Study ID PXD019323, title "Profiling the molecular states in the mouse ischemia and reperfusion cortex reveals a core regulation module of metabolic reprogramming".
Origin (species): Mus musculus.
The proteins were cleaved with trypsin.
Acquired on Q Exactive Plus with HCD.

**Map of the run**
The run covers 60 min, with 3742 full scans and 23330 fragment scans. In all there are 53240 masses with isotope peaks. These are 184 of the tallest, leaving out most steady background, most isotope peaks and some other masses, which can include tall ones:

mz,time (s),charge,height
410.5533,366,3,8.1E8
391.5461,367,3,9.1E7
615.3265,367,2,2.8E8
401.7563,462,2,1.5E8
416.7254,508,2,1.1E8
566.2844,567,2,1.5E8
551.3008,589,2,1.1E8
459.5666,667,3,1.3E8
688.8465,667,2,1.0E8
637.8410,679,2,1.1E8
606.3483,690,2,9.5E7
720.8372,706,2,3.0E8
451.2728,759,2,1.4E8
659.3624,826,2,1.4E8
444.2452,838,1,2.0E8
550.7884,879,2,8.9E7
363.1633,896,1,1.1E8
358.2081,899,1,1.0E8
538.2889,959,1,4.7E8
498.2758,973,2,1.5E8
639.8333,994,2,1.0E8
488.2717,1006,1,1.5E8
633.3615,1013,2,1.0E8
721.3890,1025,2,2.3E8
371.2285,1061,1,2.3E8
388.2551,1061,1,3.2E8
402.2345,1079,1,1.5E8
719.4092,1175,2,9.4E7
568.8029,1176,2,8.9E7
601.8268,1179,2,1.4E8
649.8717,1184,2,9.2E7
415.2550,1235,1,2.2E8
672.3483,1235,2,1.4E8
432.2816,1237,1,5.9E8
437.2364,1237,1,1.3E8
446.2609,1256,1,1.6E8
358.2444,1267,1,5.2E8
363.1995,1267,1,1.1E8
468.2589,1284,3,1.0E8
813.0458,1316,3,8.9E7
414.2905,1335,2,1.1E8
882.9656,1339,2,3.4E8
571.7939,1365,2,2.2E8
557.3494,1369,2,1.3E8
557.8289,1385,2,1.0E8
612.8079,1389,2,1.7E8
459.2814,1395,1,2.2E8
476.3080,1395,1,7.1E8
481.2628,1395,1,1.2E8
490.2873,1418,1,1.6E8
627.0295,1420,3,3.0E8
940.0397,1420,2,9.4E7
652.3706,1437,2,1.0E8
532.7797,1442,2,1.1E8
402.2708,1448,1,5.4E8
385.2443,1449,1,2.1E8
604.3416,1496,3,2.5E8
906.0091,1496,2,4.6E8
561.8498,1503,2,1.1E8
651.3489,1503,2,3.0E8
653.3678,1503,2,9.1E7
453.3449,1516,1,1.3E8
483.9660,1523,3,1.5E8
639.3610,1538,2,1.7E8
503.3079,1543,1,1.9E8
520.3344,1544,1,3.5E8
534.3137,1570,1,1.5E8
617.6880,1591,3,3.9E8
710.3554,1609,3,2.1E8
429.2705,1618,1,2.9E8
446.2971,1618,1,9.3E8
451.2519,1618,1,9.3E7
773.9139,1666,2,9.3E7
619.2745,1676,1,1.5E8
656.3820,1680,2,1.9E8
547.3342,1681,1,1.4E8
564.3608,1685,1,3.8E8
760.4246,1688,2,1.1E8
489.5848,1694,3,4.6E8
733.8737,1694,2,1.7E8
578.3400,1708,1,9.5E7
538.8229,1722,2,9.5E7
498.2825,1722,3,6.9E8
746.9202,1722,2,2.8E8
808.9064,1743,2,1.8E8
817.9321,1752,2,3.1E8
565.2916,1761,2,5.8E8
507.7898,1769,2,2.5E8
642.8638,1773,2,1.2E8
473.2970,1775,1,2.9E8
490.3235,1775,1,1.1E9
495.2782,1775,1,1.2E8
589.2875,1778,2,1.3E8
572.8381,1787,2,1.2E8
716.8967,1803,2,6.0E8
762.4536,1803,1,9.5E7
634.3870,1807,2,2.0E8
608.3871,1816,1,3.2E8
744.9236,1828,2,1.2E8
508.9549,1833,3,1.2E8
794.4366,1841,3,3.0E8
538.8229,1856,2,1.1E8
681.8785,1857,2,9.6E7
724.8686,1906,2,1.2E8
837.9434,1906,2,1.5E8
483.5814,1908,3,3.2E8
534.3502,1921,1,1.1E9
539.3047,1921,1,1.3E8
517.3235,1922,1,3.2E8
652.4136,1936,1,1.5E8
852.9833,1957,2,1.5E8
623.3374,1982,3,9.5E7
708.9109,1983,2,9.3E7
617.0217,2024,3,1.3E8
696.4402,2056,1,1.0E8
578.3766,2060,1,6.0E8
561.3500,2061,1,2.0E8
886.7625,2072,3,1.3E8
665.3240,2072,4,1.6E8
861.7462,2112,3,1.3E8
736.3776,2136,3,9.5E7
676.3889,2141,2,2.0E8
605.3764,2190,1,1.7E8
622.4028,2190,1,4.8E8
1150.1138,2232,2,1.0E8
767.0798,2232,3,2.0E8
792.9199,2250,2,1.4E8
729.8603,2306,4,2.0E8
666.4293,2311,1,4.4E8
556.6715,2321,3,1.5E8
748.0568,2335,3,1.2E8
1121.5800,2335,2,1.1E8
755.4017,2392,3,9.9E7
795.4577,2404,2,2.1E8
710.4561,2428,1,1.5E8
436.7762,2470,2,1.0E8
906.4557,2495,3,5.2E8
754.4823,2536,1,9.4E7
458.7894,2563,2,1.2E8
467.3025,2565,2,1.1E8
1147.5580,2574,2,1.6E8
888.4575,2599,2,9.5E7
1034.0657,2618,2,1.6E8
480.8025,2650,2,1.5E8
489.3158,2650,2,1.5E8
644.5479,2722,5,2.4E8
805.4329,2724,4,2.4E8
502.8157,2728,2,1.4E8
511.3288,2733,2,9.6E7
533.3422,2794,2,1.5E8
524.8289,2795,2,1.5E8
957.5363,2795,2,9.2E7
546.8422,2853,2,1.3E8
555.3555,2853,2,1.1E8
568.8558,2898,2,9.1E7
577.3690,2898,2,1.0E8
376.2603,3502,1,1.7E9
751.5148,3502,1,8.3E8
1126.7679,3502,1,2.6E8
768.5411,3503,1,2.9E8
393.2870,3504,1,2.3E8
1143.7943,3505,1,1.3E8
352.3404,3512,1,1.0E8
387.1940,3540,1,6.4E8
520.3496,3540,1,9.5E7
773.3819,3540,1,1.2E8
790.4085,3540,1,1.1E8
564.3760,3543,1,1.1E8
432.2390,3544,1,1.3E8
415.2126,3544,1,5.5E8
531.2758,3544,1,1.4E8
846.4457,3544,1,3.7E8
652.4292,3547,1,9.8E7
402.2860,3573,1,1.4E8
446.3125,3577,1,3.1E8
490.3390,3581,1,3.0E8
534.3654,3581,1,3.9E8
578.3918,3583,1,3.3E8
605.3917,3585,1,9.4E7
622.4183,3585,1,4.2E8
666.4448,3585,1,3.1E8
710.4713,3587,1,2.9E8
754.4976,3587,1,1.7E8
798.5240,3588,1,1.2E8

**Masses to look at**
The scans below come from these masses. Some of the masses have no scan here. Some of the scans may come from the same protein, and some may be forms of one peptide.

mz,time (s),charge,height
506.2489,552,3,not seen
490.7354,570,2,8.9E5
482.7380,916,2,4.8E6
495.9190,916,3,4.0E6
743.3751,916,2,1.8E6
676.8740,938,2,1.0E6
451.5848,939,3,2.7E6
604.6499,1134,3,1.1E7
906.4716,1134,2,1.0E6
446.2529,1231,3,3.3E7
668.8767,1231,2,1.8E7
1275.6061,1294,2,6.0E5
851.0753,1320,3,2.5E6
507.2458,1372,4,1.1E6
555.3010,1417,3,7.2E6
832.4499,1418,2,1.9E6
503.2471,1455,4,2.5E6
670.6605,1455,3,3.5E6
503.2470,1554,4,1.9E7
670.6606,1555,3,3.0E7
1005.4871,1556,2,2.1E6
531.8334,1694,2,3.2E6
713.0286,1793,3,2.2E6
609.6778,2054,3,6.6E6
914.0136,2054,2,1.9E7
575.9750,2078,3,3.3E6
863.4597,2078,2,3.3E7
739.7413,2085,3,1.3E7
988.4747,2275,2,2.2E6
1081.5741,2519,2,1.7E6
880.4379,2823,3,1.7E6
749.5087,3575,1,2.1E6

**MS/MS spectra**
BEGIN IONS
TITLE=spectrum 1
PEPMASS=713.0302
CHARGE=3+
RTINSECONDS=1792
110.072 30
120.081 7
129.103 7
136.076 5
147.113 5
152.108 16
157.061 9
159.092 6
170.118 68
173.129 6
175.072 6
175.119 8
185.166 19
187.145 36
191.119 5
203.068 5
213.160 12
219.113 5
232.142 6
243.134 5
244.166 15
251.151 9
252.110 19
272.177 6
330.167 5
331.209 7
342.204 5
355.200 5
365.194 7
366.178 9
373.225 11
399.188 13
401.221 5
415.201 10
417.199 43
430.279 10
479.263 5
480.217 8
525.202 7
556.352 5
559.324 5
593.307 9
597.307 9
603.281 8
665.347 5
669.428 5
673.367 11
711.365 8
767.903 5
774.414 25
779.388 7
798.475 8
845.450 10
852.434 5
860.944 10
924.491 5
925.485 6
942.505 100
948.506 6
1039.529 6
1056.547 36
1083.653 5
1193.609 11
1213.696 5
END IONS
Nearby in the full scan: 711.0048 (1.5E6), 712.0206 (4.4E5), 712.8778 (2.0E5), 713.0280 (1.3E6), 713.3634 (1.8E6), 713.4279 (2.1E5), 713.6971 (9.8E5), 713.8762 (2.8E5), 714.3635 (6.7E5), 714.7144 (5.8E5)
Peaks accounted for: 175.119 = y1, 232.142 = y2, 331.209 = y3, 430.279 = y4, 559.324 = y5, 673.367 = y6, 774.414 = y7, 845.450 = y8, 942.505 = y9, 1056.547 = y10, 1193.609 = y11, 597.307 = y11^2, 711.365 = y13^2, 767.903 = y14^2, 860.944 = y15^2, 203.068 = b2, 417.199 = b3, 603.281 = b4, 924.491 = y9-18, 925.485 = y9-17, 1039.529 = y10-17, 852.434 = y15-17^2, 399.188 = b3-18, 175.072 = a2, 251.151 = int IH, 252.110 = int HN, 330.167 = int DK(hib), 342.204 = int IDI, 365.194 = int IHN, 366.178 = int DIH, 373.225 = int K(hib)W-28, 401.221 = int K(hib)W, 415.201 = int WID, 479.263 = int IDIH, 110.072 = H immonium, 159.092 = W immonium
Suggested sequence: SDK(hib)WIDIHNPATNEVVGR 90%
Protein: Methylmalonate-semialdehyde/malonate-semialdehyde dehydrogenase [acylating], mitochondrial (Aldh6a1, Q9EQ20)

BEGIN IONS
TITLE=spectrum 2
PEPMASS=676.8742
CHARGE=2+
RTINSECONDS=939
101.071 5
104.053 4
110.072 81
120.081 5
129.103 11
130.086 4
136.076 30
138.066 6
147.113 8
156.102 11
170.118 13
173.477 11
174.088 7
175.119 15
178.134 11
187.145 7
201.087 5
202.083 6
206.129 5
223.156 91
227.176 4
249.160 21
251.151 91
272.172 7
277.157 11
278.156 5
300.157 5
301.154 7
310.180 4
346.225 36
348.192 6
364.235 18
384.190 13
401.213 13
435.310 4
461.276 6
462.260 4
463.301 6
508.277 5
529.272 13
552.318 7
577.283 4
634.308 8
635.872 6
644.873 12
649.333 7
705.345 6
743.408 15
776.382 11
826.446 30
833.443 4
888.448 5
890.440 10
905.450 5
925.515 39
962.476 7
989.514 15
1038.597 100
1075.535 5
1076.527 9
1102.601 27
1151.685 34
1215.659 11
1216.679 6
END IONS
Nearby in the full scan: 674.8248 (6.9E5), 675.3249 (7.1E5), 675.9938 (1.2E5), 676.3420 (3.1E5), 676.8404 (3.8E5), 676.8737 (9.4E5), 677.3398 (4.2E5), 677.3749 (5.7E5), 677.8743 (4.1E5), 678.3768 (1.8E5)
Peaks accounted for: 175.119 = y1, 401.213 = y3, 529.272 = y5, 743.408 = y6, 890.440 = y7, 989.514 = y8, 1102.601 = y9, 1215.659 = y10, 251.151 = b2, 364.235 = b3, 463.301 = b4, 384.190 = y3-17, 826.446 = y7-64, 925.515 = y8-64, 1038.597 = y9-64, 1151.685 = y10-64, 346.225 = b3-18, 223.156 = a2, 435.310 = a4, 644.873 = parent-64^2, 227.176 = int LL, 104.053 = M immonium, 110.072 = H immonium
Suggested sequence: HLLVM(ox)K(hib)GAPER 90%
Protein: Sodium/potassium-transporting ATPase subunit alpha-1 (Atp1a1, Q8VDN2) (or a close relative)

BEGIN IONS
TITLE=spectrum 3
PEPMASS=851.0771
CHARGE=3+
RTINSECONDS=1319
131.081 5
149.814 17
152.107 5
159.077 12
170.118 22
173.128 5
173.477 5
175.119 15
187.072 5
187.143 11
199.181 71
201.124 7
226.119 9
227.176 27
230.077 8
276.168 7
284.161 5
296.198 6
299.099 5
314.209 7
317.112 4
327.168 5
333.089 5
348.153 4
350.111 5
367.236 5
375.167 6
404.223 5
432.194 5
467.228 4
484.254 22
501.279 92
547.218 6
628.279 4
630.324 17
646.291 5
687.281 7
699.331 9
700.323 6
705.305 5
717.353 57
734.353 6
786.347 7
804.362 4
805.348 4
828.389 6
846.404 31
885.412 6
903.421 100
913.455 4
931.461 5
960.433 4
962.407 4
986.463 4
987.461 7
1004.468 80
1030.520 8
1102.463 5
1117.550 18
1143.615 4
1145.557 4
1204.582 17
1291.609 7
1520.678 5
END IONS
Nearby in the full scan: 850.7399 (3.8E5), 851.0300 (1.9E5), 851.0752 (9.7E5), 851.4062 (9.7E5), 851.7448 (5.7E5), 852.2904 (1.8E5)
Peaks accounted for: 175.119 = y1, 276.168 = y2, 404.223 = y3, 501.279 = y4, 630.324 = y5, 717.353 = y6, 846.404 = y7, 903.421 = y8, 1004.468 = y9, 1117.550 = y10, 1204.582 = y11, 1291.609 = y12, 1520.678 = y14, 227.176 = b2, 314.209 = b3, 931.461 = b8, 1030.520 = b9, 1145.557 = b10, 484.254 = y4-17, 699.331 = y6-18, 700.323 = y6-17, 828.389 = y7-18, 885.412 = y8-18, 986.463 = y9-18, 296.198 = b3-18, 367.236 = b4-18, 913.455 = b8-18, 199.181 = a2, 131.081 = int SA-28, 159.077 = int SA, 173.128 = int IS-28, 187.072 = int AN(deam), 201.124 = int IS, 226.119 = int PQ, 230.077 = int DN, 299.099 = int DNS-18, 317.112 = int DNS, 327.168 = int PQT, 333.089 = int N(deam)GC(cam), 432.194 = int GC(cam)K(hib), 547.218 = int N(deam)GC(cam)K(hib), 987.461 = y9-18 M+1
Suggested sequence: IISAN(deam)GC(cam)K(hib)VDNSSLTGESEPQTR isolated at M+1 90%
Protein: Sodium/potassium-transporting ATPase subunit alpha-1 (Atp1a1, Q8VDN2)

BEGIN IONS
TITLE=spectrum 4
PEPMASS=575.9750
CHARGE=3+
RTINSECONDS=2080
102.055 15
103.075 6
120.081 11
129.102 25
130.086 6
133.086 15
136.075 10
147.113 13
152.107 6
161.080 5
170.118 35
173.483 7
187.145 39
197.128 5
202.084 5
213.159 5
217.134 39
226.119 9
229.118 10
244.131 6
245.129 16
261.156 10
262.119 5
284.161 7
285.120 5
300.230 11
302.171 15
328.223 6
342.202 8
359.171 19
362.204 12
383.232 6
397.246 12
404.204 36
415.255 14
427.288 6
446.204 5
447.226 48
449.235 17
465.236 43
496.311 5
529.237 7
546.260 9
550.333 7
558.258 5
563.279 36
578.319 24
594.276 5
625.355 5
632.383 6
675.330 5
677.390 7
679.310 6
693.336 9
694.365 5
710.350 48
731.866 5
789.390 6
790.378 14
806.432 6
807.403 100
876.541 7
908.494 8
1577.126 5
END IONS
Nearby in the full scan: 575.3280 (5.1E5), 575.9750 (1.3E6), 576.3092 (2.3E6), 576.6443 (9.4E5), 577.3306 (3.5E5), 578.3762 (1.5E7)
Peaks accounted for: 147.113 = y1, 261.156 = y2, 362.204 = y3, 449.235 = y4, 563.279 = y5, 710.350 = y6, 807.403 = y7, 404.204 = y7^2, 465.236 = b3, 578.319 = b4, 677.390 = b5, 806.432 = b6, 129.102 = y1-18, 130.086 = y1-17, 244.131 = y2-17, 546.260 = y5-17, 790.378 = y7-17, 447.226 = b3-18, 202.084 = int NS, 213.159 = int IV, 217.134 = int PF-28, 229.118 = int VE, 245.129 = int PF, 262.119 = int FN, 284.161 = int SK(hib)-18, 300.230 = int K(hib)I-28, 302.171 = int SK(hib), 328.223 = int K(hib)I, 342.202 = int IVE, 359.171 = int PFN, 397.246 = int SK(hib)I-18, 415.255 = int SK(hib)I, 446.204 = int PFNS, 102.055 = E immonium, 120.081 = F immonium, 136.075 = Y immonium
Suggested sequence: YSK(hib)IVEIPFNSTNK 90%
Protein: Sodium/potassium-transporting ATPase subunit alpha-1 (Atp1a1, Q8VDN2)

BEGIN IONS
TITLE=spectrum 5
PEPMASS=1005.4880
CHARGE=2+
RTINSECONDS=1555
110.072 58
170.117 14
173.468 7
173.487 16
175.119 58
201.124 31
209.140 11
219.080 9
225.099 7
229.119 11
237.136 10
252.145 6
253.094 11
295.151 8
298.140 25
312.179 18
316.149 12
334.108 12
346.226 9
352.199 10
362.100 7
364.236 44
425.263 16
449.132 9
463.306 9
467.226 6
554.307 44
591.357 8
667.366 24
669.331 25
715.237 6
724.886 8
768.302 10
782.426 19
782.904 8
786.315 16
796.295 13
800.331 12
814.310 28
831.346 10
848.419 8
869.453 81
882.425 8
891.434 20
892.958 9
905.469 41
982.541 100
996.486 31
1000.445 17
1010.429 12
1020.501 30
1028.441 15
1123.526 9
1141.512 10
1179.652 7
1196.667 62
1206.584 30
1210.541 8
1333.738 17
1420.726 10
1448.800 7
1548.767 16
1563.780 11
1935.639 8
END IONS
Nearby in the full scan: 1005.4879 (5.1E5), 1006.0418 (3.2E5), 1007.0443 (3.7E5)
Peaks accounted for: 175.119 = y1, 312.179 = y2, 425.263 = y3, 554.307 = y4, 669.331 = y5, 782.426 = y6, 869.453 = y7, 982.541 = y8, 1196.667 = y9, 1333.738 = y10, 667.366 = y10^2, 724.886 = y11^2, 1563.780 = y12, 891.434 = y14^2, 229.119 = b2, 316.149 = b3, 814.310 = b7, 1028.441 = b8, 1141.512 = b9, 295.151 = y2-17, 1179.652 = y9-17, 882.425 = y14-18^2, 298.140 = b3-18, 796.295 = b7-18, 1010.429 = b8-18, 1123.526 = b9-18, 1210.541 = b10-18, 201.124 = a2, 786.315 = a7, 1000.445 = a8, 996.486 = parent-18^2, 219.080 = int SM, 225.099 = int DH-28, 253.094 = int DH, 334.108 = int SMD, 352.199 = int HK(hib), 467.226 = int DHK(hib), 110.072 = H immonium
Suggested sequence: EVSMDDHK(hib)LSLDELHR 90%
Protein: Sodium/potassium-transporting ATPase subunit alpha-1 (Atp1a1, Q8VDN2)

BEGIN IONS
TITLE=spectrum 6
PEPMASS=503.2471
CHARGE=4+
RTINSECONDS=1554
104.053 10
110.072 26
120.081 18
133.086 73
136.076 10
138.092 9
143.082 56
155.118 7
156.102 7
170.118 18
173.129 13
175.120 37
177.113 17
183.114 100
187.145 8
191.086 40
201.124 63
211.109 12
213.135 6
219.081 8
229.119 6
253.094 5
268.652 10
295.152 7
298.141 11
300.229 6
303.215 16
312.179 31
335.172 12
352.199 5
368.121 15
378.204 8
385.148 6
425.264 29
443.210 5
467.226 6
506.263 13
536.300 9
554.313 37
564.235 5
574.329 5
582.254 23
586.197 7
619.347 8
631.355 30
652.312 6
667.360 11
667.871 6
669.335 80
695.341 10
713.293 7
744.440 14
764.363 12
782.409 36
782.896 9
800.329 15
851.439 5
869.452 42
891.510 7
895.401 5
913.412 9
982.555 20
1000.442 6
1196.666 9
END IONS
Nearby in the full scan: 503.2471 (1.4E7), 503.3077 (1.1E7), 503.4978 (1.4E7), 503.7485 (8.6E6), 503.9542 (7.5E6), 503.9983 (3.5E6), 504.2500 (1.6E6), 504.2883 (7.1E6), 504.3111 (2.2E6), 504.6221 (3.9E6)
Same neutral mass as scan 5, at another charge and at about the same time. Recurring here: that scan's b2, y1, y2, y3, y5, y7 and y9.
Peaks accounted for: 175.120 = y1, 312.179 = y2, 425.264 = y3, 213.135 = y3^2, 669.335 = y5, 335.172 = y5^2, 869.452 = y7, 1196.666 = y9, 229.119 = b2, 295.152 = y2-17, 536.300 = y4-18, 268.652 = y4-18^2, 652.312 = y5-17, 851.439 = y7-18, 211.109 = b2-18, 298.141 = b3-18, 201.124 = a2, 191.086 = int SM-28, 219.081 = int SM, 253.094 = int DH, 352.199 = int HK(hib), 368.121 = int DDH, 467.226 = int DHK(hib), 582.254 = int DDHK(hib), 104.053 = M immonium, 110.072 = H immonium
Suggested sequence: EVSMDDHK(hib)LSLDELHR 90%
Protein: Sodium/potassium-transporting ATPase subunit alpha-1 (Atp1a1, Q8VDN2)

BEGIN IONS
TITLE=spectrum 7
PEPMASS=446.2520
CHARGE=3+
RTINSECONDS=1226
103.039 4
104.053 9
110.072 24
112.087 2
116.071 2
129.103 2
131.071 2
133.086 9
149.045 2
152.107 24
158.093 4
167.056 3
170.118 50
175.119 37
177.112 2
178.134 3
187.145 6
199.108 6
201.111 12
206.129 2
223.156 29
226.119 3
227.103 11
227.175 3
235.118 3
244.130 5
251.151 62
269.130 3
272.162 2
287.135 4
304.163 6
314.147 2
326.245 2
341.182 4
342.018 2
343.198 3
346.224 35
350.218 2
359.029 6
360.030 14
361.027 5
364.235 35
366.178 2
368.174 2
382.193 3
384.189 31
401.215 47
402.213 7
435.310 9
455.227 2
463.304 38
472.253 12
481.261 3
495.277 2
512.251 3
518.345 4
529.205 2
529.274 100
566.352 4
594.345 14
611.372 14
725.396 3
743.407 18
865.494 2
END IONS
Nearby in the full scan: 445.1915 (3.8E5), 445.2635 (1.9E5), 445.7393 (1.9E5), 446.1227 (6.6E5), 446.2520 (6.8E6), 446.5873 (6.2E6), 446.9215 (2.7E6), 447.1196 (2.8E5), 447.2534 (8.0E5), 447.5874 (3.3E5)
Against scan 2, the neutral mass is about 16.00 Da lighter. Shared peaks include scan 2's b2, b3, b4, y1, y3, y5 and y6.
Peaks accounted for: 175.119 = y1, 304.163 = y2, 401.215 = y3, 201.111 = y3^2, 472.253 = y4, 529.274 = y5, 743.407 = y6, 251.151 = b2, 364.235 = b3, 463.304 = b4, 594.345 = b5, 865.494 = b7, 158.093 = y1-17, 287.135 = y2-17, 384.189 = y3-17, 455.227 = y4-17, 512.251 = y5-17, 725.396 = y6-18, 346.224 = b3-18, 223.156 = a2, 435.310 = a4, 566.352 = a5, 199.108 = int PE-28, 226.119 = int GAP, 227.103 = int PE, 227.175 = int LL, 272.162 = int K(hib)G, 326.245 = int LLV, 343.198 = int K(hib)GA, 104.053 = M immonium, 110.072 = H immonium, 112.087 = R-17 immonium
Suggested sequence: HLLVMK(hib)GAPER 90%
Protein: Sodium/potassium-transporting ATPase subunit alpha-1 (Atp1a1, Q8VDN2) (or a close relative)

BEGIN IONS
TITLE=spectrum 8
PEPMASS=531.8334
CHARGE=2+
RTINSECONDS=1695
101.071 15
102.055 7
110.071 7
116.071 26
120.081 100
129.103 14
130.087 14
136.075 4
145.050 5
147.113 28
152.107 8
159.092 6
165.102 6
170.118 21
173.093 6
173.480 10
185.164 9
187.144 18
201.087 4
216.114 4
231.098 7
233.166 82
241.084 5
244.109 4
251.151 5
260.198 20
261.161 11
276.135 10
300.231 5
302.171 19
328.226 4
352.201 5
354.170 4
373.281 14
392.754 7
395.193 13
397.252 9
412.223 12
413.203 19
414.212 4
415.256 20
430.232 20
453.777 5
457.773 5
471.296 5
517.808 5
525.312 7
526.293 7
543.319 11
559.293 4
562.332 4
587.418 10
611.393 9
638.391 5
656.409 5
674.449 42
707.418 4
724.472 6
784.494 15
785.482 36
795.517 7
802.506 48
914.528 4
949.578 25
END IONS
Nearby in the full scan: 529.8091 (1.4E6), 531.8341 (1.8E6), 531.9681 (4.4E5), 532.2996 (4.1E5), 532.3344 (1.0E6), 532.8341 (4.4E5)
Peaks accounted for: 147.113 = y1, 260.198 = y2, 373.281 = y3, 587.418 = y4, 674.449 = y5, 802.506 = y6, 949.578 = y7, 261.161 = b2, 129.103 = y1-18, 130.087 = y1-17, 784.494 = y6-18, 785.482 = y6-17, 392.754 = y6-18^2, 233.166 = a2, 276.135 = int FQ, 300.231 = int K(hib)L-28, 302.171 = int SK(hib), 328.226 = int K(hib)L, 412.223 = int QSK(hib)-18, 415.256 = int SK(hib)L, 430.232 = int QSK(hib), 543.319 = int QSK(hib)L, 101.071 = Q immonium, 120.081 = F immonium
Suggested sequence: LFQSK(hib)LLK 45%; alternatively LFQSK(hib)LIK 45%
I/L variants: identical fragment masses.
Protein: Constitutive coactivator of PPAR-gamma-like protein 1 (FAM120A, Q6A0A9) (or a close relative)

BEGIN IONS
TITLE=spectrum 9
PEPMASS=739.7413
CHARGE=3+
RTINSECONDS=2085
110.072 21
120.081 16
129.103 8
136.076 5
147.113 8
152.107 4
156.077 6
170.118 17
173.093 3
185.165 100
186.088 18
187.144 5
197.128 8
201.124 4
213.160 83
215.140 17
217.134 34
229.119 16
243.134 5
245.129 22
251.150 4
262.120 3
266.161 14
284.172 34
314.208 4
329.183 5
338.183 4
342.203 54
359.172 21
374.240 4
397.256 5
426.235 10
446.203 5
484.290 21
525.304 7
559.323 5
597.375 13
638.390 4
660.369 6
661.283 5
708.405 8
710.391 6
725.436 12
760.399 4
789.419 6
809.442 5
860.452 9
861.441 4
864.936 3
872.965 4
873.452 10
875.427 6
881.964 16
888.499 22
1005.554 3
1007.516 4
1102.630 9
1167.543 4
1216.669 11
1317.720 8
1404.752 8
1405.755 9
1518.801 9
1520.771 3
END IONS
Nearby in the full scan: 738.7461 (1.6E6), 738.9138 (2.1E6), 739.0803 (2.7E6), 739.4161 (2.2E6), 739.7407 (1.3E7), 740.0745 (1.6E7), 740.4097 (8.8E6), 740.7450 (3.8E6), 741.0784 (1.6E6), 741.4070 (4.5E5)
Peaks accounted for: 147.113 = y1, 284.172 = y2, 397.256 = y3, 484.290 = y4, 597.375 = y5, 725.436 = y6, 888.499 = y7, 1102.630 = y8, 1216.669 = y9, 1317.720 = y10, 1404.752 = y11, 1518.801 = y12, 881.964 = y14^2, 213.160 = b2, 342.203 = b3, 129.103 = y1-18, 266.161 = y2-18, 708.405 = y6-17, 872.965 = y14-18^2, 873.452 = y14-17^2, 185.165 = a2, 314.208 = a3, 201.124 = int LS, 215.140 = int EI-28, 217.134 = int PF-28, 229.119 = int VE, 243.134 = int EI, 245.129 = int PF, 251.150 = int IH, 262.120 = int FN, 329.183 = int NK(hib), 338.183 = int SIH, 359.172 = int PFN, 446.203 = int PFNS, 110.072 = H immonium, 120.081 = F immonium, 136.076 = Y immonium, 1405.755 = y11 M+1
Suggested sequence: IVEIPFNSTNK(hib)YQLSIHK 90%
Protein: Sodium/potassium-transporting ATPase subunit alpha-1 (Atp1a1, Q8VDN2)

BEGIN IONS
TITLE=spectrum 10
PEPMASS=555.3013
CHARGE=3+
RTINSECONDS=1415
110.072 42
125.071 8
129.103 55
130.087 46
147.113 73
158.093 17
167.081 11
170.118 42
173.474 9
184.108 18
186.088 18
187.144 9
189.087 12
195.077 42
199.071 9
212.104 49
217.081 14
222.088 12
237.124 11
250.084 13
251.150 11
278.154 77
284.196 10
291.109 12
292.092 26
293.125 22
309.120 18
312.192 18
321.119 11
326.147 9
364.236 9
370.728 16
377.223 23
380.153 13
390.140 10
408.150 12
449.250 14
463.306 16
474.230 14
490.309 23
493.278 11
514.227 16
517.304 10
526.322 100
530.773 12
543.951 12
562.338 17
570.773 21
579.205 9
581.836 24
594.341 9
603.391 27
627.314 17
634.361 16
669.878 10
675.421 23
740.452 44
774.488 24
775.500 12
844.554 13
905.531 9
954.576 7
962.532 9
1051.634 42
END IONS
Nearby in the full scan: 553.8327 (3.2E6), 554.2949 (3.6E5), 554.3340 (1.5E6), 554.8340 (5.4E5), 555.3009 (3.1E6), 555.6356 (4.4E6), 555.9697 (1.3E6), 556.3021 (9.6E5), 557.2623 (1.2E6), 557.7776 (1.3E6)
Peaks accounted for: 147.113 = y1, 278.154 = y2, 377.223 = y3, 490.309 = y4, 603.391 = y5, 740.452 = y6, 370.728 = y6^2, 954.576 = y7, 1051.634 = y8, 526.322 = y8^2, 634.361 = y10^2, 669.878 = y11^2, 212.104 = b2, 326.147 = b3, 129.103 = y1-18, 130.087 = y1-17, 581.836 = y9-18^2, 195.077 = b2-17, 309.120 = b3-17, 380.153 = b4-17, 184.108 = a2, 158.093 = int NA-28, 186.088 = int NA, 189.087 = int SE-28, 199.071 = int SE-18, 217.081 = int SE, 251.150 = int HL, 284.196 = int PK(hib)-28, 312.192 = int PK(hib), 364.236 = int HLL, 449.250 = int PK(hib)H, 463.306 = int HLLV, 562.338 = int PK(hib)HL, 675.421 = int PK(hib)HLL, 774.488 = int PK(hib)HLLV, 110.072 = H immonium
Suggested sequence: NPNASEPK(hib)HLLVMK 90%
Protein: Sodium/potassium-transporting ATPase subunit alpha-1 (Atp1a1, Q8VDN2)

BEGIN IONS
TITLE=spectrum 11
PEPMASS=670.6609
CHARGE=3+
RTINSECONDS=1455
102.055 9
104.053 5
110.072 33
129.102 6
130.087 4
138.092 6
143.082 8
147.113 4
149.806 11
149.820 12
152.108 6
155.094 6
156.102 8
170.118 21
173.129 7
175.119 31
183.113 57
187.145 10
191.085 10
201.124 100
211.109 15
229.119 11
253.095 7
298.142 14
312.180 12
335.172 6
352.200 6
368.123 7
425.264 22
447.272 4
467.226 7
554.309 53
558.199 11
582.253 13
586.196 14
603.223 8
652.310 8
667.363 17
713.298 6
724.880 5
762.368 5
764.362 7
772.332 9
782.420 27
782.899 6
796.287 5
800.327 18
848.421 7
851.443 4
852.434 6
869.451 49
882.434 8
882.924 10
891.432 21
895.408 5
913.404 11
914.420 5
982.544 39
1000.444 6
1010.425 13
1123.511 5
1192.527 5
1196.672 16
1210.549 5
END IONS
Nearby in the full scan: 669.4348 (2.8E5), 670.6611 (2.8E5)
Same neutral mass as scan 5, in a different charge state, but 2 min earlier. The peaks in common include that scan's y4, y6, y7, y8, y9, y10^2, y11^2 and y14^2.
Peaks accounted for: 175.119 = y1, 312.180 = y2, 425.264 = y3, 554.309 = y4, 335.172 = y5^2, 782.420 = y6, 869.451 = y7, 982.544 = y8, 1196.672 = y9, 667.363 = y10^2, 724.880 = y11^2, 891.432 = y14^2, 229.119 = b2, 652.310 = y5-17, 851.443 = y7-18, 852.434 = y7-17, 882.434 = y14-18^2, 882.924 = y14-17^2, 211.109 = b2-18, 298.142 = b3-18, 796.287 = b7-18, 1010.425 = b8-18, 1123.511 = b9-18, 1210.549 = b10-18, 102.055 = a1, 201.124 = a2, 253.095 = int DH, 352.200 = int HK(hib), 368.123 = int DDH, 467.226 = int DHK(hib), 582.253 = int DDHK(hib), 104.053 = M immonium, 110.072 = H immonium
Suggested sequence: EVSMDDHK(hib)LSLDELHR 90%
Protein: Sodium/potassium-transporting ATPase subunit alpha-1 (Atp1a1, Q8VDN2)

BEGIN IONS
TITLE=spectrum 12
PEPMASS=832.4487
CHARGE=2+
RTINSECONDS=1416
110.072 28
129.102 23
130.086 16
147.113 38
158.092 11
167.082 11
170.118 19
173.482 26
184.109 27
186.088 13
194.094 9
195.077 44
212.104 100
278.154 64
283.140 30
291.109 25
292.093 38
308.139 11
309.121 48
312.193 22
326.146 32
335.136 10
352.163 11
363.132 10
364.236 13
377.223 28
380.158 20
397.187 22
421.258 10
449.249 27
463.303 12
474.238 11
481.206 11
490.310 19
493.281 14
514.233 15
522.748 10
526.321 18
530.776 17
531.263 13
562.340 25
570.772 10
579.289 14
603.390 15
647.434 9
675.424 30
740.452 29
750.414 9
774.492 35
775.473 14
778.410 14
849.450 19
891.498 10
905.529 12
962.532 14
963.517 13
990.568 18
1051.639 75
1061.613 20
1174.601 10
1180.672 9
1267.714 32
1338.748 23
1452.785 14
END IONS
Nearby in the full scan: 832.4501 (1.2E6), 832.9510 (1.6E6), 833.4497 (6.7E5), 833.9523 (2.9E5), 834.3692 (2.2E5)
The same neutral mass as scan 10, in a different charge state and at about the same time. Recurring here: that scan's y1, y2, y3, y4, y5, y6, y8 and y8^2.
Peaks accounted for: 147.113 = y1, 278.154 = y2, 377.223 = y3, 490.310 = y4, 603.390 = y5, 740.452 = y6, 1051.639 = y8, 526.321 = y8^2, 1180.672 = y9, 1267.714 = y10, 1338.748 = y11, 1452.785 = y12, 212.104 = b2, 326.146 = b3, 397.187 = b4, 531.263 = b9^2, 1174.601 = b10, 129.102 = y1-18, 130.086 = y1-17, 194.094 = b2-18, 195.077 = b2-17, 308.139 = b3-18, 309.121 = b3-17, 380.158 = b4-17, 522.748 = b9-17^2, 579.289 = b10-17^2, 184.109 = a2, 158.092 = int NA-28, 186.088 = int NA, 283.140 = int PNA, 312.193 = int PK(hib), 364.236 = int HLL, 463.303 = int HLLV, 562.340 = int PK(hib)HL, 675.424 = int PK(hib)HLL, 774.492 = int PK(hib)HLLV, 110.072 = H immonium
Suggested sequence: NPNASEPK(hib)HLLVMK 90%
Protein: Sodium/potassium-transporting ATPase subunit alpha-1 (Atp1a1, Q8VDN2)

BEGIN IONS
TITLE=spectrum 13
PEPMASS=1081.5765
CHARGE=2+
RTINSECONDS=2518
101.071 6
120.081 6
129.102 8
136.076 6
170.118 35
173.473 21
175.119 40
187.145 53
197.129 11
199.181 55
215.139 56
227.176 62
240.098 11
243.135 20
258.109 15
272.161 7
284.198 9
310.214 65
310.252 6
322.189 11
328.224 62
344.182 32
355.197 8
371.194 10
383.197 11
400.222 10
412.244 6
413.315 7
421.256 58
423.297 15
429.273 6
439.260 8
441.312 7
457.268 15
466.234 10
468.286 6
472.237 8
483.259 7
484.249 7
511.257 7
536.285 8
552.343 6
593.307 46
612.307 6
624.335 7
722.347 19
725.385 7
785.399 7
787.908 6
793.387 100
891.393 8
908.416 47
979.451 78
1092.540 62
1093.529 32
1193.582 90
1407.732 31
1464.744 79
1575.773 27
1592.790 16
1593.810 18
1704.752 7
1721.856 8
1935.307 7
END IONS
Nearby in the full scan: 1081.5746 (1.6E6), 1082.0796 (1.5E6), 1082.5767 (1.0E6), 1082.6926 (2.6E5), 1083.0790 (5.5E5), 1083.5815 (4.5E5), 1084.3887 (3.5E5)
Peaks accounted for: 175.119 = y1, 322.189 = y2, 421.256 = y3, 536.285 = y4, 593.307 = y5, 722.347 = y6, 793.387 = y7, 908.416 = y8, 979.451 = y9, 1092.540 = y10, 1193.582 = y11, 1407.732 = y12, 1464.744 = y13, 1592.790 = y14, 1721.856 = y15, 227.176 = b2, 328.224 = b3, 441.312 = b4, 891.393 = y8-17, 1575.773 = y14-17, 787.908 = y14-18^2, 310.214 = b3-18, 423.297 = b4-18, 552.343 = b5-18, 199.181 = a2, 413.315 = a4, 187.145 = int IT-28, 197.129 = int IT-18, 215.139 = int IT, 240.098 = int EQ-18, 243.135 = int LE, 258.109 = int EQ, 272.161 = int GK(hib), 344.182 = int TLE, 371.194 = int LEQ, 400.222 = int QGK(hib), 429.273 = int K(hib)TL, 457.268 = int ITLE, 101.071 = Q immonium, 120.081 = F immonium
Suggested sequence: LITLEQGK(hib)TLADAEGDVFR 90%
Protein: Methylmalonate-semialdehyde/malonate-semialdehyde dehydrogenase [acylating], mitochondrial (Aldh6a1, Q9EQ20)

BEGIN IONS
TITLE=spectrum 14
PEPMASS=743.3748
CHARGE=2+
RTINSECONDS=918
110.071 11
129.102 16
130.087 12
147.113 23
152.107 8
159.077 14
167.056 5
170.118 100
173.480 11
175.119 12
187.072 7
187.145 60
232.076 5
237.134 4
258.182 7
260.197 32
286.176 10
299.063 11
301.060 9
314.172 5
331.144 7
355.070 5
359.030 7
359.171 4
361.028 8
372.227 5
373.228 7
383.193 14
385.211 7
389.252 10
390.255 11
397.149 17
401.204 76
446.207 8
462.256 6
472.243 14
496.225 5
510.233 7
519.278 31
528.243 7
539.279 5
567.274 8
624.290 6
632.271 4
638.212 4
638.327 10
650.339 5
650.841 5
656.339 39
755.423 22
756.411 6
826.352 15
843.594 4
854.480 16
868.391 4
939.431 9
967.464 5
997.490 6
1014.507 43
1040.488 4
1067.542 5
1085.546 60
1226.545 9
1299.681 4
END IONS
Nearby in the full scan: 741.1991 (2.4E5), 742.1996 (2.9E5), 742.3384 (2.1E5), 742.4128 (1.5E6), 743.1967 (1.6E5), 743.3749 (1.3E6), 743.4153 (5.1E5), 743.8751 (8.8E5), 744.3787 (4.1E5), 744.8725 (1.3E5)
Peaks accounted for: 147.113 = y1, 260.197 = y2, 462.256 = y4, 519.278 = y5, 656.339 = y6, 854.480 = y8, 1014.507 = y9, 1085.546 = y10, 1299.681 = y11, 650.339 = y11^2, 187.072 = b2, 401.204 = b3, 472.243 = b4, 632.271 = b5, 967.464 = b8, 1226.545 = b11, 129.102 = y1-18, 130.087 = y1-17, 638.327 = y6-18, 997.490 = y9-17, 1067.542 = y10-18, 383.193 = b3-18, 159.077 = a2, 232.076 = int AC(cam), 237.134 = int VH, 258.182 = int AK(hib)-28, 286.176 = int AK(hib), 331.144 = int AC(cam)V, 397.149 = int HGSD, 446.207 = int K(hib)AC(cam), 110.071 = H immonium, 650.841 = y11^2 M+1
Suggested sequence: DAK(hib)AC(cam)VVHGSDLK 90%
Protein: Sodium/potassium-transporting ATPase subunit alpha-1 (Atp1a1, Q8VDN2)

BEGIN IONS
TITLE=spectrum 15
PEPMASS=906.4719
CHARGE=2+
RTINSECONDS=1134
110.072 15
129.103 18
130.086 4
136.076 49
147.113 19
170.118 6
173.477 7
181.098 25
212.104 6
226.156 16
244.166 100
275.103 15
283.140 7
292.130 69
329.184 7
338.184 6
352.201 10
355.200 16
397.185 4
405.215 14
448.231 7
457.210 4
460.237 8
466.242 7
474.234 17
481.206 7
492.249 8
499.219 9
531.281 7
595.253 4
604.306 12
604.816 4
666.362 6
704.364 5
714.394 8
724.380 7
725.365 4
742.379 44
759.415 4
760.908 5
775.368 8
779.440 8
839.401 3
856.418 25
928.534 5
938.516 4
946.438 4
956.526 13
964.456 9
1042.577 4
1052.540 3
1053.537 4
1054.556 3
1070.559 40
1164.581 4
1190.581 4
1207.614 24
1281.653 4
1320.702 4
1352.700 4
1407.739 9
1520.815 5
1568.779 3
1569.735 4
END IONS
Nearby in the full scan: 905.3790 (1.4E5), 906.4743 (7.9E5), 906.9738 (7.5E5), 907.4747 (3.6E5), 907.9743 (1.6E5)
Peaks accounted for: 147.113 = y1, 244.166 = y2, 460.237 = y4, 531.281 = y5, 856.418 = y8, 1207.614 = y10, 604.306 = y10^2, 1320.702 = y11, 1407.739 = y12, 704.364 = y12^2, 1520.815 = y13, 760.908 = y13^2, 292.130 = b2, 405.215 = b3, 492.249 = b4, 742.379 = b6, 956.526 = b7, 1070.559 = b8, 1281.653 = b10, 1352.700 = b11, 1568.779 = b13, 129.103 = y1-18, 130.086 = y1-17, 226.156 = y2-18, 355.200 = y3-18, 839.401 = y8-17, 1190.581 = y10-17, 275.103 = b2-17, 474.234 = b4-18, 724.380 = b6-18, 725.365 = b6-17, 938.516 = b7-18, 1052.540 = b8-18, 1053.537 = b8-17, 714.394 = a6, 928.534 = a7, 1042.577 = a8, 212.104 = int NP, 283.140 = int PNA, 329.184 = int K(hib)N, 338.184 = int SIH, 352.201 = int HK(hib), 397.185 = int NPNA, 466.242 = int HK(hib)N, 499.219 = int PNASE, 110.072 = H immonium, 136.076 = Y immonium
Suggested sequence: YQLSIHK(hib)NPNASEPK 90%
Protein: Sodium/potassium-transporting ATPase subunit alpha-1 (Atp1a1, Q8VDN2)

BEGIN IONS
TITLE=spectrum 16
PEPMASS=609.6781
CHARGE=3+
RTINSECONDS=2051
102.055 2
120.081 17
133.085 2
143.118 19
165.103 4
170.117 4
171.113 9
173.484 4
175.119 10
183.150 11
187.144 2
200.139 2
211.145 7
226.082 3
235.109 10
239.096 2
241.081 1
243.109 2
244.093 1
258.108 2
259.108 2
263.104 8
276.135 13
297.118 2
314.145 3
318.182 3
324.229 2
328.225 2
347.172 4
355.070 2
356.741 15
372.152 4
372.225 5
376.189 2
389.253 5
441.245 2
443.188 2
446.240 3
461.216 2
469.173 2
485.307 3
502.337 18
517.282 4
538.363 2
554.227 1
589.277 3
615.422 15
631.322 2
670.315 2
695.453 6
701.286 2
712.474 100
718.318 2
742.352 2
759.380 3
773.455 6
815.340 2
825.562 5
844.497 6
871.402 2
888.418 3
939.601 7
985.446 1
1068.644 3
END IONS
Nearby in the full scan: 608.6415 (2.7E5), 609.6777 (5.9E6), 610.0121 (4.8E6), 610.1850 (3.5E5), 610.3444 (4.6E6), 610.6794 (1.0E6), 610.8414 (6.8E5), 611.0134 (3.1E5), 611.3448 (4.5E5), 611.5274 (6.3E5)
Peaks accounted for: 175.119 = y1, 389.253 = y2, 502.337 = y3, 615.422 = y4, 712.474 = y5, 356.741 = y5^2, 825.562 = y6, 939.601 = y7, 1068.644 = y8, 171.113 = b2, 318.182 = b3, 446.240 = b4, 517.282 = b5, 631.322 = b6, 759.380 = b7, 888.418 = b8, 372.225 = y2-17, 485.307 = y3-17, 695.453 = y5-17, 742.352 = b7-17, 871.402 = b8-17, 985.446 = b9-17, 143.118 = a2, 183.150 = int LP-28, 211.145 = int LP, 226.082 = int EN-18, 243.109 = int NQ, 244.093 = int EN, 258.108 = int QE, 276.135 = int FQ, 314.145 = int QAN, 324.229 = int LPI, 328.225 = int LK(hib), 347.172 = int FQA, 372.152 = int NQE, 443.188 = int ANQE, 461.216 = int FQAN, 538.363 = int PILK(hib), 102.055 = E immonium, 120.081 = F immonium
Suggested sequence: AVFQANQENLPILK(hib)R 90%
Protein: Sodium/potassium-transporting ATPase subunit alpha-1 (Atp1a1, Q8VDN2)

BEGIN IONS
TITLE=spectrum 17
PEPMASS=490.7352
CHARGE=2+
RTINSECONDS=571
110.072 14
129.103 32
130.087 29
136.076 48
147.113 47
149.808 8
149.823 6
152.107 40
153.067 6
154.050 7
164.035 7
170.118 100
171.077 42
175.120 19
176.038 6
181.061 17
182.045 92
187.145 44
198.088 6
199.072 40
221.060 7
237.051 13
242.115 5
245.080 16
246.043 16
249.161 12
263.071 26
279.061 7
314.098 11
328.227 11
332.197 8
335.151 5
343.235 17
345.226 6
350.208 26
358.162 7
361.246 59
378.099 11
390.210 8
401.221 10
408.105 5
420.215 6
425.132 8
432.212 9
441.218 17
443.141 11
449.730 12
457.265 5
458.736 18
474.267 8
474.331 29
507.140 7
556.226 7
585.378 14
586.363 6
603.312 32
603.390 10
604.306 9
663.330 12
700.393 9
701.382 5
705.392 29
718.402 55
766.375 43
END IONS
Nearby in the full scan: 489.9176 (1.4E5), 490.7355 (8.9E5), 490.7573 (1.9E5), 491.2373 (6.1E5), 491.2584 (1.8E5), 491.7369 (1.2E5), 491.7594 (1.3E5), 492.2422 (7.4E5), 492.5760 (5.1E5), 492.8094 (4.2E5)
Peaks accounted for: 147.113 = y1, 361.246 = y2, 474.331 = y3, 718.402 = y5, 263.071 = b2, 378.099 = b3, 507.140 = b4, 129.103 = y1-18, 130.087 = y1-17, 343.235 = y2-18, 700.393 = y5-18, 199.072 = b2-64, 314.098 = b3-64, 443.141 = b4-64, 556.226 = b5-64, 458.736 = parent-64^2, 358.162 = int DEL, 457.265 = int ELK(hib)
Suggested sequence: DM(ox)DELK(hib)K 90%
Protein: Sodium/potassium-transporting ATPase subunit alpha-1 (Atp1a1, Q8VDN2)

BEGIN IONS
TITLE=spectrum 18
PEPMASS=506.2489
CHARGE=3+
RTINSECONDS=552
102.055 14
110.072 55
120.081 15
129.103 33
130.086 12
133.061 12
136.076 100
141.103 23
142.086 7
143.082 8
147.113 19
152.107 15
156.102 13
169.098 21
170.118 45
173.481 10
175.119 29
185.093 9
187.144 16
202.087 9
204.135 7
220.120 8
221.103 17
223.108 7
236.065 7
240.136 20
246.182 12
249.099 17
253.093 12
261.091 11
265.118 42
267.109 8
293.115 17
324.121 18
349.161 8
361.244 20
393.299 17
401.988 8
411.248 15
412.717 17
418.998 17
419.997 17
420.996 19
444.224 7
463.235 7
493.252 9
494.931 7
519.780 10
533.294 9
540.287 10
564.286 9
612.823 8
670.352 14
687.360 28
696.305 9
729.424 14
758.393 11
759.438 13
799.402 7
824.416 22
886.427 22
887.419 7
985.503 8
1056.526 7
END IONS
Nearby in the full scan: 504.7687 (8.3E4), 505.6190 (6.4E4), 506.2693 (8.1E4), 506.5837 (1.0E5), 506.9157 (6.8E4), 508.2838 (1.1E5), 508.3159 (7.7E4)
Peaks accounted for: 147.113 = y1, 361.244 = y2, 533.294 = y4, 670.352 = y5, 799.402 = y6, 886.427 = y7, 985.503 = y8, 493.252 = y8^2, 1056.526 = y9, 564.286 = y10^2, 612.823 = y11^2, 293.115 = b2, 129.103 = y1-18, 130.086 = y1-17, 265.118 = a2, 240.136 = int PAA, 102.055 = E immonium, 110.072 = H immonium, 136.076 = Y immonium
Suggested sequence: YEPAAVSEHGDK(hib)K 90%
Protein: Sodium/potassium-transporting ATPase subunit alpha-1 (Atp1a1, Q8VDN2)

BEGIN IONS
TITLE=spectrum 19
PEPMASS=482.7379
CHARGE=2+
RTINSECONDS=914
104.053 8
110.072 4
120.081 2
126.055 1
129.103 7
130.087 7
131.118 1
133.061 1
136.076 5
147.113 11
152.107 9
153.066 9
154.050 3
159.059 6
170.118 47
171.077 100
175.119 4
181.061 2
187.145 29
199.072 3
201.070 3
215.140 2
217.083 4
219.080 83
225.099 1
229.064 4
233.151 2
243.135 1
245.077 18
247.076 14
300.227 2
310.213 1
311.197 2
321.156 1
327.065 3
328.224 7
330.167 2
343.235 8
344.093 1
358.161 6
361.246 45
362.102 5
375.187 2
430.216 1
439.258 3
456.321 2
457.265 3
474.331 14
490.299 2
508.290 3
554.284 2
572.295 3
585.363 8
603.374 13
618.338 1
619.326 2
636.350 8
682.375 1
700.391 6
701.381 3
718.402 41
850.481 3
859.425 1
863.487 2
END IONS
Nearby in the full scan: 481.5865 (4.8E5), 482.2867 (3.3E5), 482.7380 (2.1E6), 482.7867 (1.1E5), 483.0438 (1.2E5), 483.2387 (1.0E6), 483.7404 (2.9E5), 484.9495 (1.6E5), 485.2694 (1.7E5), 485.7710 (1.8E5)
Against scan 17, the neutral mass is about 15.99 Da lighter. Recurring here: scan 17's y1, y2, y3 and y5. Moved by the same mass: that scan's b2 to 247.076, b3 to 362.102.
Peaks accounted for: 147.113 = y1, 361.246 = y2, 474.331 = y3, 603.374 = y4, 718.402 = y5, 247.076 = b2, 362.102 = b3, 129.103 = y1-18, 130.087 = y1-17, 343.235 = y2-18, 456.321 = y3-18, 585.363 = y4-18, 700.391 = y5-18, 701.381 = y5-17, 229.064 = b2-18, 344.093 = b3-18, 219.080 = a2, 215.140 = int EL-28, 217.083 = int DE-28, 243.135 = int EL, 245.077 = int DE, 300.227 = int LK(hib)-28, 328.224 = int LK(hib), 358.161 = int DEL, 439.258 = int ELK(hib)-18, 457.265 = int ELK(hib), 572.295 = int DELK(hib), 104.053 = M immonium
Suggested sequence: DMDELK(hib)K 90%
Protein: Sodium/potassium-transporting ATPase subunit alpha-1 (Atp1a1, Q8VDN2)

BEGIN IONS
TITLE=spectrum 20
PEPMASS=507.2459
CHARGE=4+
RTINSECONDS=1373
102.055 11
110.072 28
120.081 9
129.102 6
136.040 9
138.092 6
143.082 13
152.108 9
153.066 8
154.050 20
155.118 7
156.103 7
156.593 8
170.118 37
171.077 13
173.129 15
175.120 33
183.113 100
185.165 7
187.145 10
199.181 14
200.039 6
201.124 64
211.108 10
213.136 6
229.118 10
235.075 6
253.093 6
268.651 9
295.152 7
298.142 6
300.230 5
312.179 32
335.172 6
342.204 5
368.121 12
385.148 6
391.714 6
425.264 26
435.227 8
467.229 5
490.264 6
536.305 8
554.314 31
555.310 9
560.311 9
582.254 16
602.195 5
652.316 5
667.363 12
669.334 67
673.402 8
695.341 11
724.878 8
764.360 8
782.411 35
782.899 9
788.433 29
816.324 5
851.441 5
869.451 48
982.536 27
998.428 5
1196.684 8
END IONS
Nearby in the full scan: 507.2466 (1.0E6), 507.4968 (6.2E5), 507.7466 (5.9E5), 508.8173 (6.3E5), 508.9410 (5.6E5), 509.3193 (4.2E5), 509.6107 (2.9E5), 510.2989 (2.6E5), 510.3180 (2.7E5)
Relative to scan 5, the neutral mass is about 15.99 Da heavier. Recurring here: scan 5's y1, y2, y3, y5, y7, y8, y10^2 and y11^2.
Peaks accounted for: 175.120 = y1, 312.179 = y2, 156.593 = y2^2, 425.264 = y3, 213.136 = y3^2, 669.334 = y5, 335.172 = y5^2, 391.714 = y6^2, 869.451 = y7, 435.227 = y7^2, 982.536 = y8, 667.363 = y10^2, 724.878 = y11^2, 229.118 = b2, 295.152 = y2-17, 268.651 = y4-18^2, 851.441 = y7-18, 211.108 = b2-18, 298.142 = b3-18, 102.055 = a1, 201.124 = a2, 235.075 = int SM(ox), 253.093 = int DH, 368.121 = int DDH, 467.229 = int DHK(hib), 582.254 = int DDHK(hib), 110.072 = H immonium
Suggested sequence: EVSM(ox)DDHK(hib)LSLDELHR 90%
Protein: Sodium/potassium-transporting ATPase subunit alpha-1 (Atp1a1, Q8VDN2)

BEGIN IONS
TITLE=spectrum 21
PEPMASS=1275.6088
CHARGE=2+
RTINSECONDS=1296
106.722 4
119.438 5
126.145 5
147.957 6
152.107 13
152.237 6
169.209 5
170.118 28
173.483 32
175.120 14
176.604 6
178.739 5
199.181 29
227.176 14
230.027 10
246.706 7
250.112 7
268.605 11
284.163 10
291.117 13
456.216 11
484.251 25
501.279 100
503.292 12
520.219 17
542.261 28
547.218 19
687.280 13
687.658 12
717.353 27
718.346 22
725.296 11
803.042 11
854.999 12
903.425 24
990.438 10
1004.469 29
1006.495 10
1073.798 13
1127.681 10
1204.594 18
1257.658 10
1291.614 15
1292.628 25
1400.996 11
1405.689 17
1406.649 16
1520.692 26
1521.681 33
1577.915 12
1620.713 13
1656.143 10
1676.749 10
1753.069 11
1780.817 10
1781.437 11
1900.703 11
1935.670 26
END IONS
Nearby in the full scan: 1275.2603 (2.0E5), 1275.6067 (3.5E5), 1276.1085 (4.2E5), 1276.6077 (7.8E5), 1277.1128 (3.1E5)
Peaks accounted for: 175.120 = y1, 501.279 = y4, 717.353 = y6, 903.425 = y8, 1004.469 = y9, 1204.594 = y11, 1291.614 = y12, 1406.649 = y13, 1521.681 = y14, 1620.713 = y15, 227.176 = b2, 484.251 = y4-17, 199.181 = a2
Suggested sequence: IISANGC(cam)K(hib)VDN(deam)SSLTGESEPQTR 35%; alternatively IISAN(deam)GC(cam)K(hib)VDNSSLTGESEPQTR 5%
Protein: Sodium/potassium-transporting ATPase subunit alpha-1 (Atp1a1, Q8VDN2), if the peptide is right

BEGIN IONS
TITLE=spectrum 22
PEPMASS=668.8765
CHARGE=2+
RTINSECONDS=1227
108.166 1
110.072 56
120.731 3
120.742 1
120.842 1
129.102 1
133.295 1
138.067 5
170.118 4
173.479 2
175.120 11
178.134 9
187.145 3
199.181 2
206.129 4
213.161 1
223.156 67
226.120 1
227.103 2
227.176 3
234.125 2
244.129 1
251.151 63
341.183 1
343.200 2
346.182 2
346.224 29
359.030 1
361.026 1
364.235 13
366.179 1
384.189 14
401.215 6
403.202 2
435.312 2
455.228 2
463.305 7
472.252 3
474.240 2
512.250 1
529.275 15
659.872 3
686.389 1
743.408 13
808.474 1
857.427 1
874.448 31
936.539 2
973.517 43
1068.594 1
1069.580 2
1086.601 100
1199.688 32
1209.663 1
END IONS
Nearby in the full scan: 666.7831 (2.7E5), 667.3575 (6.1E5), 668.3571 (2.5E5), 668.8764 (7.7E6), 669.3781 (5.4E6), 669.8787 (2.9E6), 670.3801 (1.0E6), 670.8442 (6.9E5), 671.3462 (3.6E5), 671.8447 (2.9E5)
The same neutral mass as scan 7, at another charge and at about the same time. Shared peaks include scan 7's b2, b3, b4, y1, y3, y4, y5 and y6.
Peaks accounted for: 175.120 = y1, 401.215 = y3, 472.252 = y4, 529.275 = y5, 743.408 = y6, 874.448 = y7, 973.517 = y8, 1086.601 = y9, 1199.688 = y10, 251.151 = b2, 364.235 = b3, 463.305 = b4, 808.474 = b6, 936.539 = b8, 384.189 = y3-17, 455.228 = y4-17, 512.250 = y5-17, 857.427 = y7-17, 1068.594 = y9-18, 1069.580 = y9-17, 346.224 = b3-18, 223.156 = a2, 435.312 = a4, 659.872 = parent-18^2, 199.181 = int LL-28, 213.161 = int LV, 226.120 = int GAP, 227.103 = int PE, 227.176 = int LL, 343.200 = int K(hib)GA, 346.182 = int MK(hib), 403.202 = int MK(hib)G, 474.240 = int MK(hib)GA, 110.072 = H immonium
Suggested sequence: HLLVMK(hib)GAPER 90%
Protein: Sodium/potassium-transporting ATPase subunit alpha-1 (Atp1a1, Q8VDN2) (or a close relative)

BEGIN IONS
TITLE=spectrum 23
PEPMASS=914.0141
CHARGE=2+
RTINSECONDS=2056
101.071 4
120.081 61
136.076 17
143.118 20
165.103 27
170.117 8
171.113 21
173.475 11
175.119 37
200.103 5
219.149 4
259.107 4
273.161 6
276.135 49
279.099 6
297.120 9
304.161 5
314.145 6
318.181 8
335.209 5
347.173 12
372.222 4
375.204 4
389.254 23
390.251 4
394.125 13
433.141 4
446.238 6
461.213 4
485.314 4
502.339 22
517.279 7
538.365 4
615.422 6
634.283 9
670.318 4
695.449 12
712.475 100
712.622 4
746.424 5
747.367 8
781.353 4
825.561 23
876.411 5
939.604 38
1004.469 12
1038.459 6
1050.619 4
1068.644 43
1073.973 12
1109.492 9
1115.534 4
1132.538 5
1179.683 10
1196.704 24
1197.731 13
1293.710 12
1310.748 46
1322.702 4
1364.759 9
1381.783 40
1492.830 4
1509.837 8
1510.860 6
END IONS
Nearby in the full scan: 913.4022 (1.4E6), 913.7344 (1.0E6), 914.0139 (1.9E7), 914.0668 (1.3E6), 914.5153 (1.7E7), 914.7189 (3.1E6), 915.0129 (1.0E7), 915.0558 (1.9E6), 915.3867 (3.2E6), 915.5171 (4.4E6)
Same neutral mass as scan 16, at another charge and at about the same time. Shared peaks include scan 16's y1, y2, y3, y4, y5, y6, y7 and y8.
Peaks accounted for: 175.119 = y1, 389.254 = y2, 502.339 = y3, 615.422 = y4, 712.475 = y5, 825.561 = y6, 939.604 = y7, 1068.644 = y8, 1196.704 = y9, 1310.748 = y10, 1381.783 = y11, 1509.837 = y12, 171.113 = b2, 318.181 = b3, 446.238 = b4, 517.279 = b5, 372.222 = y2-17, 485.314 = y3-17, 695.449 = y5-17, 1179.683 = y9-17, 1293.710 = y10-17, 1364.759 = y11-17, 1492.830 = y12-17, 746.424 = y12-18^2, 143.118 = a2, 200.103 = int QA, 276.135 = int FQ, 314.145 = int QAN, 347.173 = int FQA, 375.204 = int VFQ, 461.213 = int FQAN, 538.365 = int PILK(hib), 101.071 = Q immonium, 120.081 = F immonium
Suggested sequence: AVFQANQENLPILK(hib)R 90%
Protein: Sodium/potassium-transporting ATPase subunit alpha-1 (Atp1a1, Q8VDN2)

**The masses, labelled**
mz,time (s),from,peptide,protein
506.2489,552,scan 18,YEPAAVSEHGDK(hib)K,Atp1a1
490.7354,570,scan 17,DM(ox)DELK(hib)K,Atp1a1
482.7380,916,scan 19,DMDELK(hib)K,Atp1a1
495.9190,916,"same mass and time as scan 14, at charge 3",DAK(hib)AC(cam)VVHGSDLK,Atp1a1
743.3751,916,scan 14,DAK(hib)AC(cam)VVHGSDLK,Atp1a1
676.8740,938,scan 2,HLLVM(ox)K(hib)GAPER,Atp1a1 (or a close relative)
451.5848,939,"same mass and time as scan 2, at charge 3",HLLVM(ox)K(hib)GAPER,Atp1a1 (or a close relative)
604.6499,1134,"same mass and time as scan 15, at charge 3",YQLSIHK(hib)NPNASEPK,Atp1a1
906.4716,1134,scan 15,YQLSIHK(hib)NPNASEPK,Atp1a1
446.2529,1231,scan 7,HLLVMK(hib)GAPER,Atp1a1 (or a close relative)
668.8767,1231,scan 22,HLLVMK(hib)GAPER,Atp1a1 (or a close relative)
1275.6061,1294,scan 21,IISANGC(cam)K(hib)VDN(deam)SSLTGESEPQTR (only a guess),"Atp1a1, if the peptide is right"
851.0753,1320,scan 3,IISAN(deam)GC(cam)K(hib)VDNSSLTGESEPQTR isolated at M+1,Atp1a1
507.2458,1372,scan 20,EVSM(ox)DDHK(hib)LSLDELHR,Atp1a1
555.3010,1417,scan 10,NPNASEPK(hib)HLLVMK,Atp1a1
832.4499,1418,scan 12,NPNASEPK(hib)HLLVMK,Atp1a1
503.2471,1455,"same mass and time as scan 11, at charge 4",EVSMDDHK(hib)LSLDELHR,Atp1a1
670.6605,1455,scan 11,EVSMDDHK(hib)LSLDELHR,Atp1a1
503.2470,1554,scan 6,EVSMDDHK(hib)LSLDELHR,Atp1a1
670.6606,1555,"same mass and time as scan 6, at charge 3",EVSMDDHK(hib)LSLDELHR,Atp1a1
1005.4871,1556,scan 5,EVSMDDHK(hib)LSLDELHR,Atp1a1
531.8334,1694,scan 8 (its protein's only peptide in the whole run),LFQSK(hib)LLK (I or L uncertain),FAM120A (or a close relative) (rests on one peptide)
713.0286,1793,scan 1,SDK(hib)WIDIHNPATNEVVGR,Aldh6a1
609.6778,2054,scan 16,AVFQANQENLPILK(hib)R,Atp1a1
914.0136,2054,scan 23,AVFQANQENLPILK(hib)R,Atp1a1
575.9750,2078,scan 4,YSK(hib)IVEIPFNSTNK,Atp1a1
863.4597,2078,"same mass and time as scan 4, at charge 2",YSK(hib)IVEIPFNSTNK,Atp1a1
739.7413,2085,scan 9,IVEIPFNSTNK(hib)YQLSIHK,Atp1a1
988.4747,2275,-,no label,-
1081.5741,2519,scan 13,LITLEQGK(hib)TLADAEGDVFR,Aldh6a1
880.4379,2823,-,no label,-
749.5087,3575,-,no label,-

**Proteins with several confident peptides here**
- Scans 1 and 13: 2 peptides of Methylmalonate-semialdehyde/malonate-semialdehyde dehydrogenase [acylating], mitochondrial (Aldh6a1, Q9EQ20). These scans cover residues 53-70 and 122-140 of its 535 residues.
- Scans 2, 3, 4, 5, 6, 7, 9, 10, 11, 12, 14, 15, 16, 17, 18, 19, 20, 22 and 23: 11 peptides of Sodium/potassium-transporting ATPase subunit alpha-1 (Atp1a1, Q8VDN2). These scans cover residues 10-22, 31-53, 205-227, 431-445, 474-513 and 659-671 of its 1023 residues. 1 of the peptides could also come from a close relative. Scan 21 may belong here too.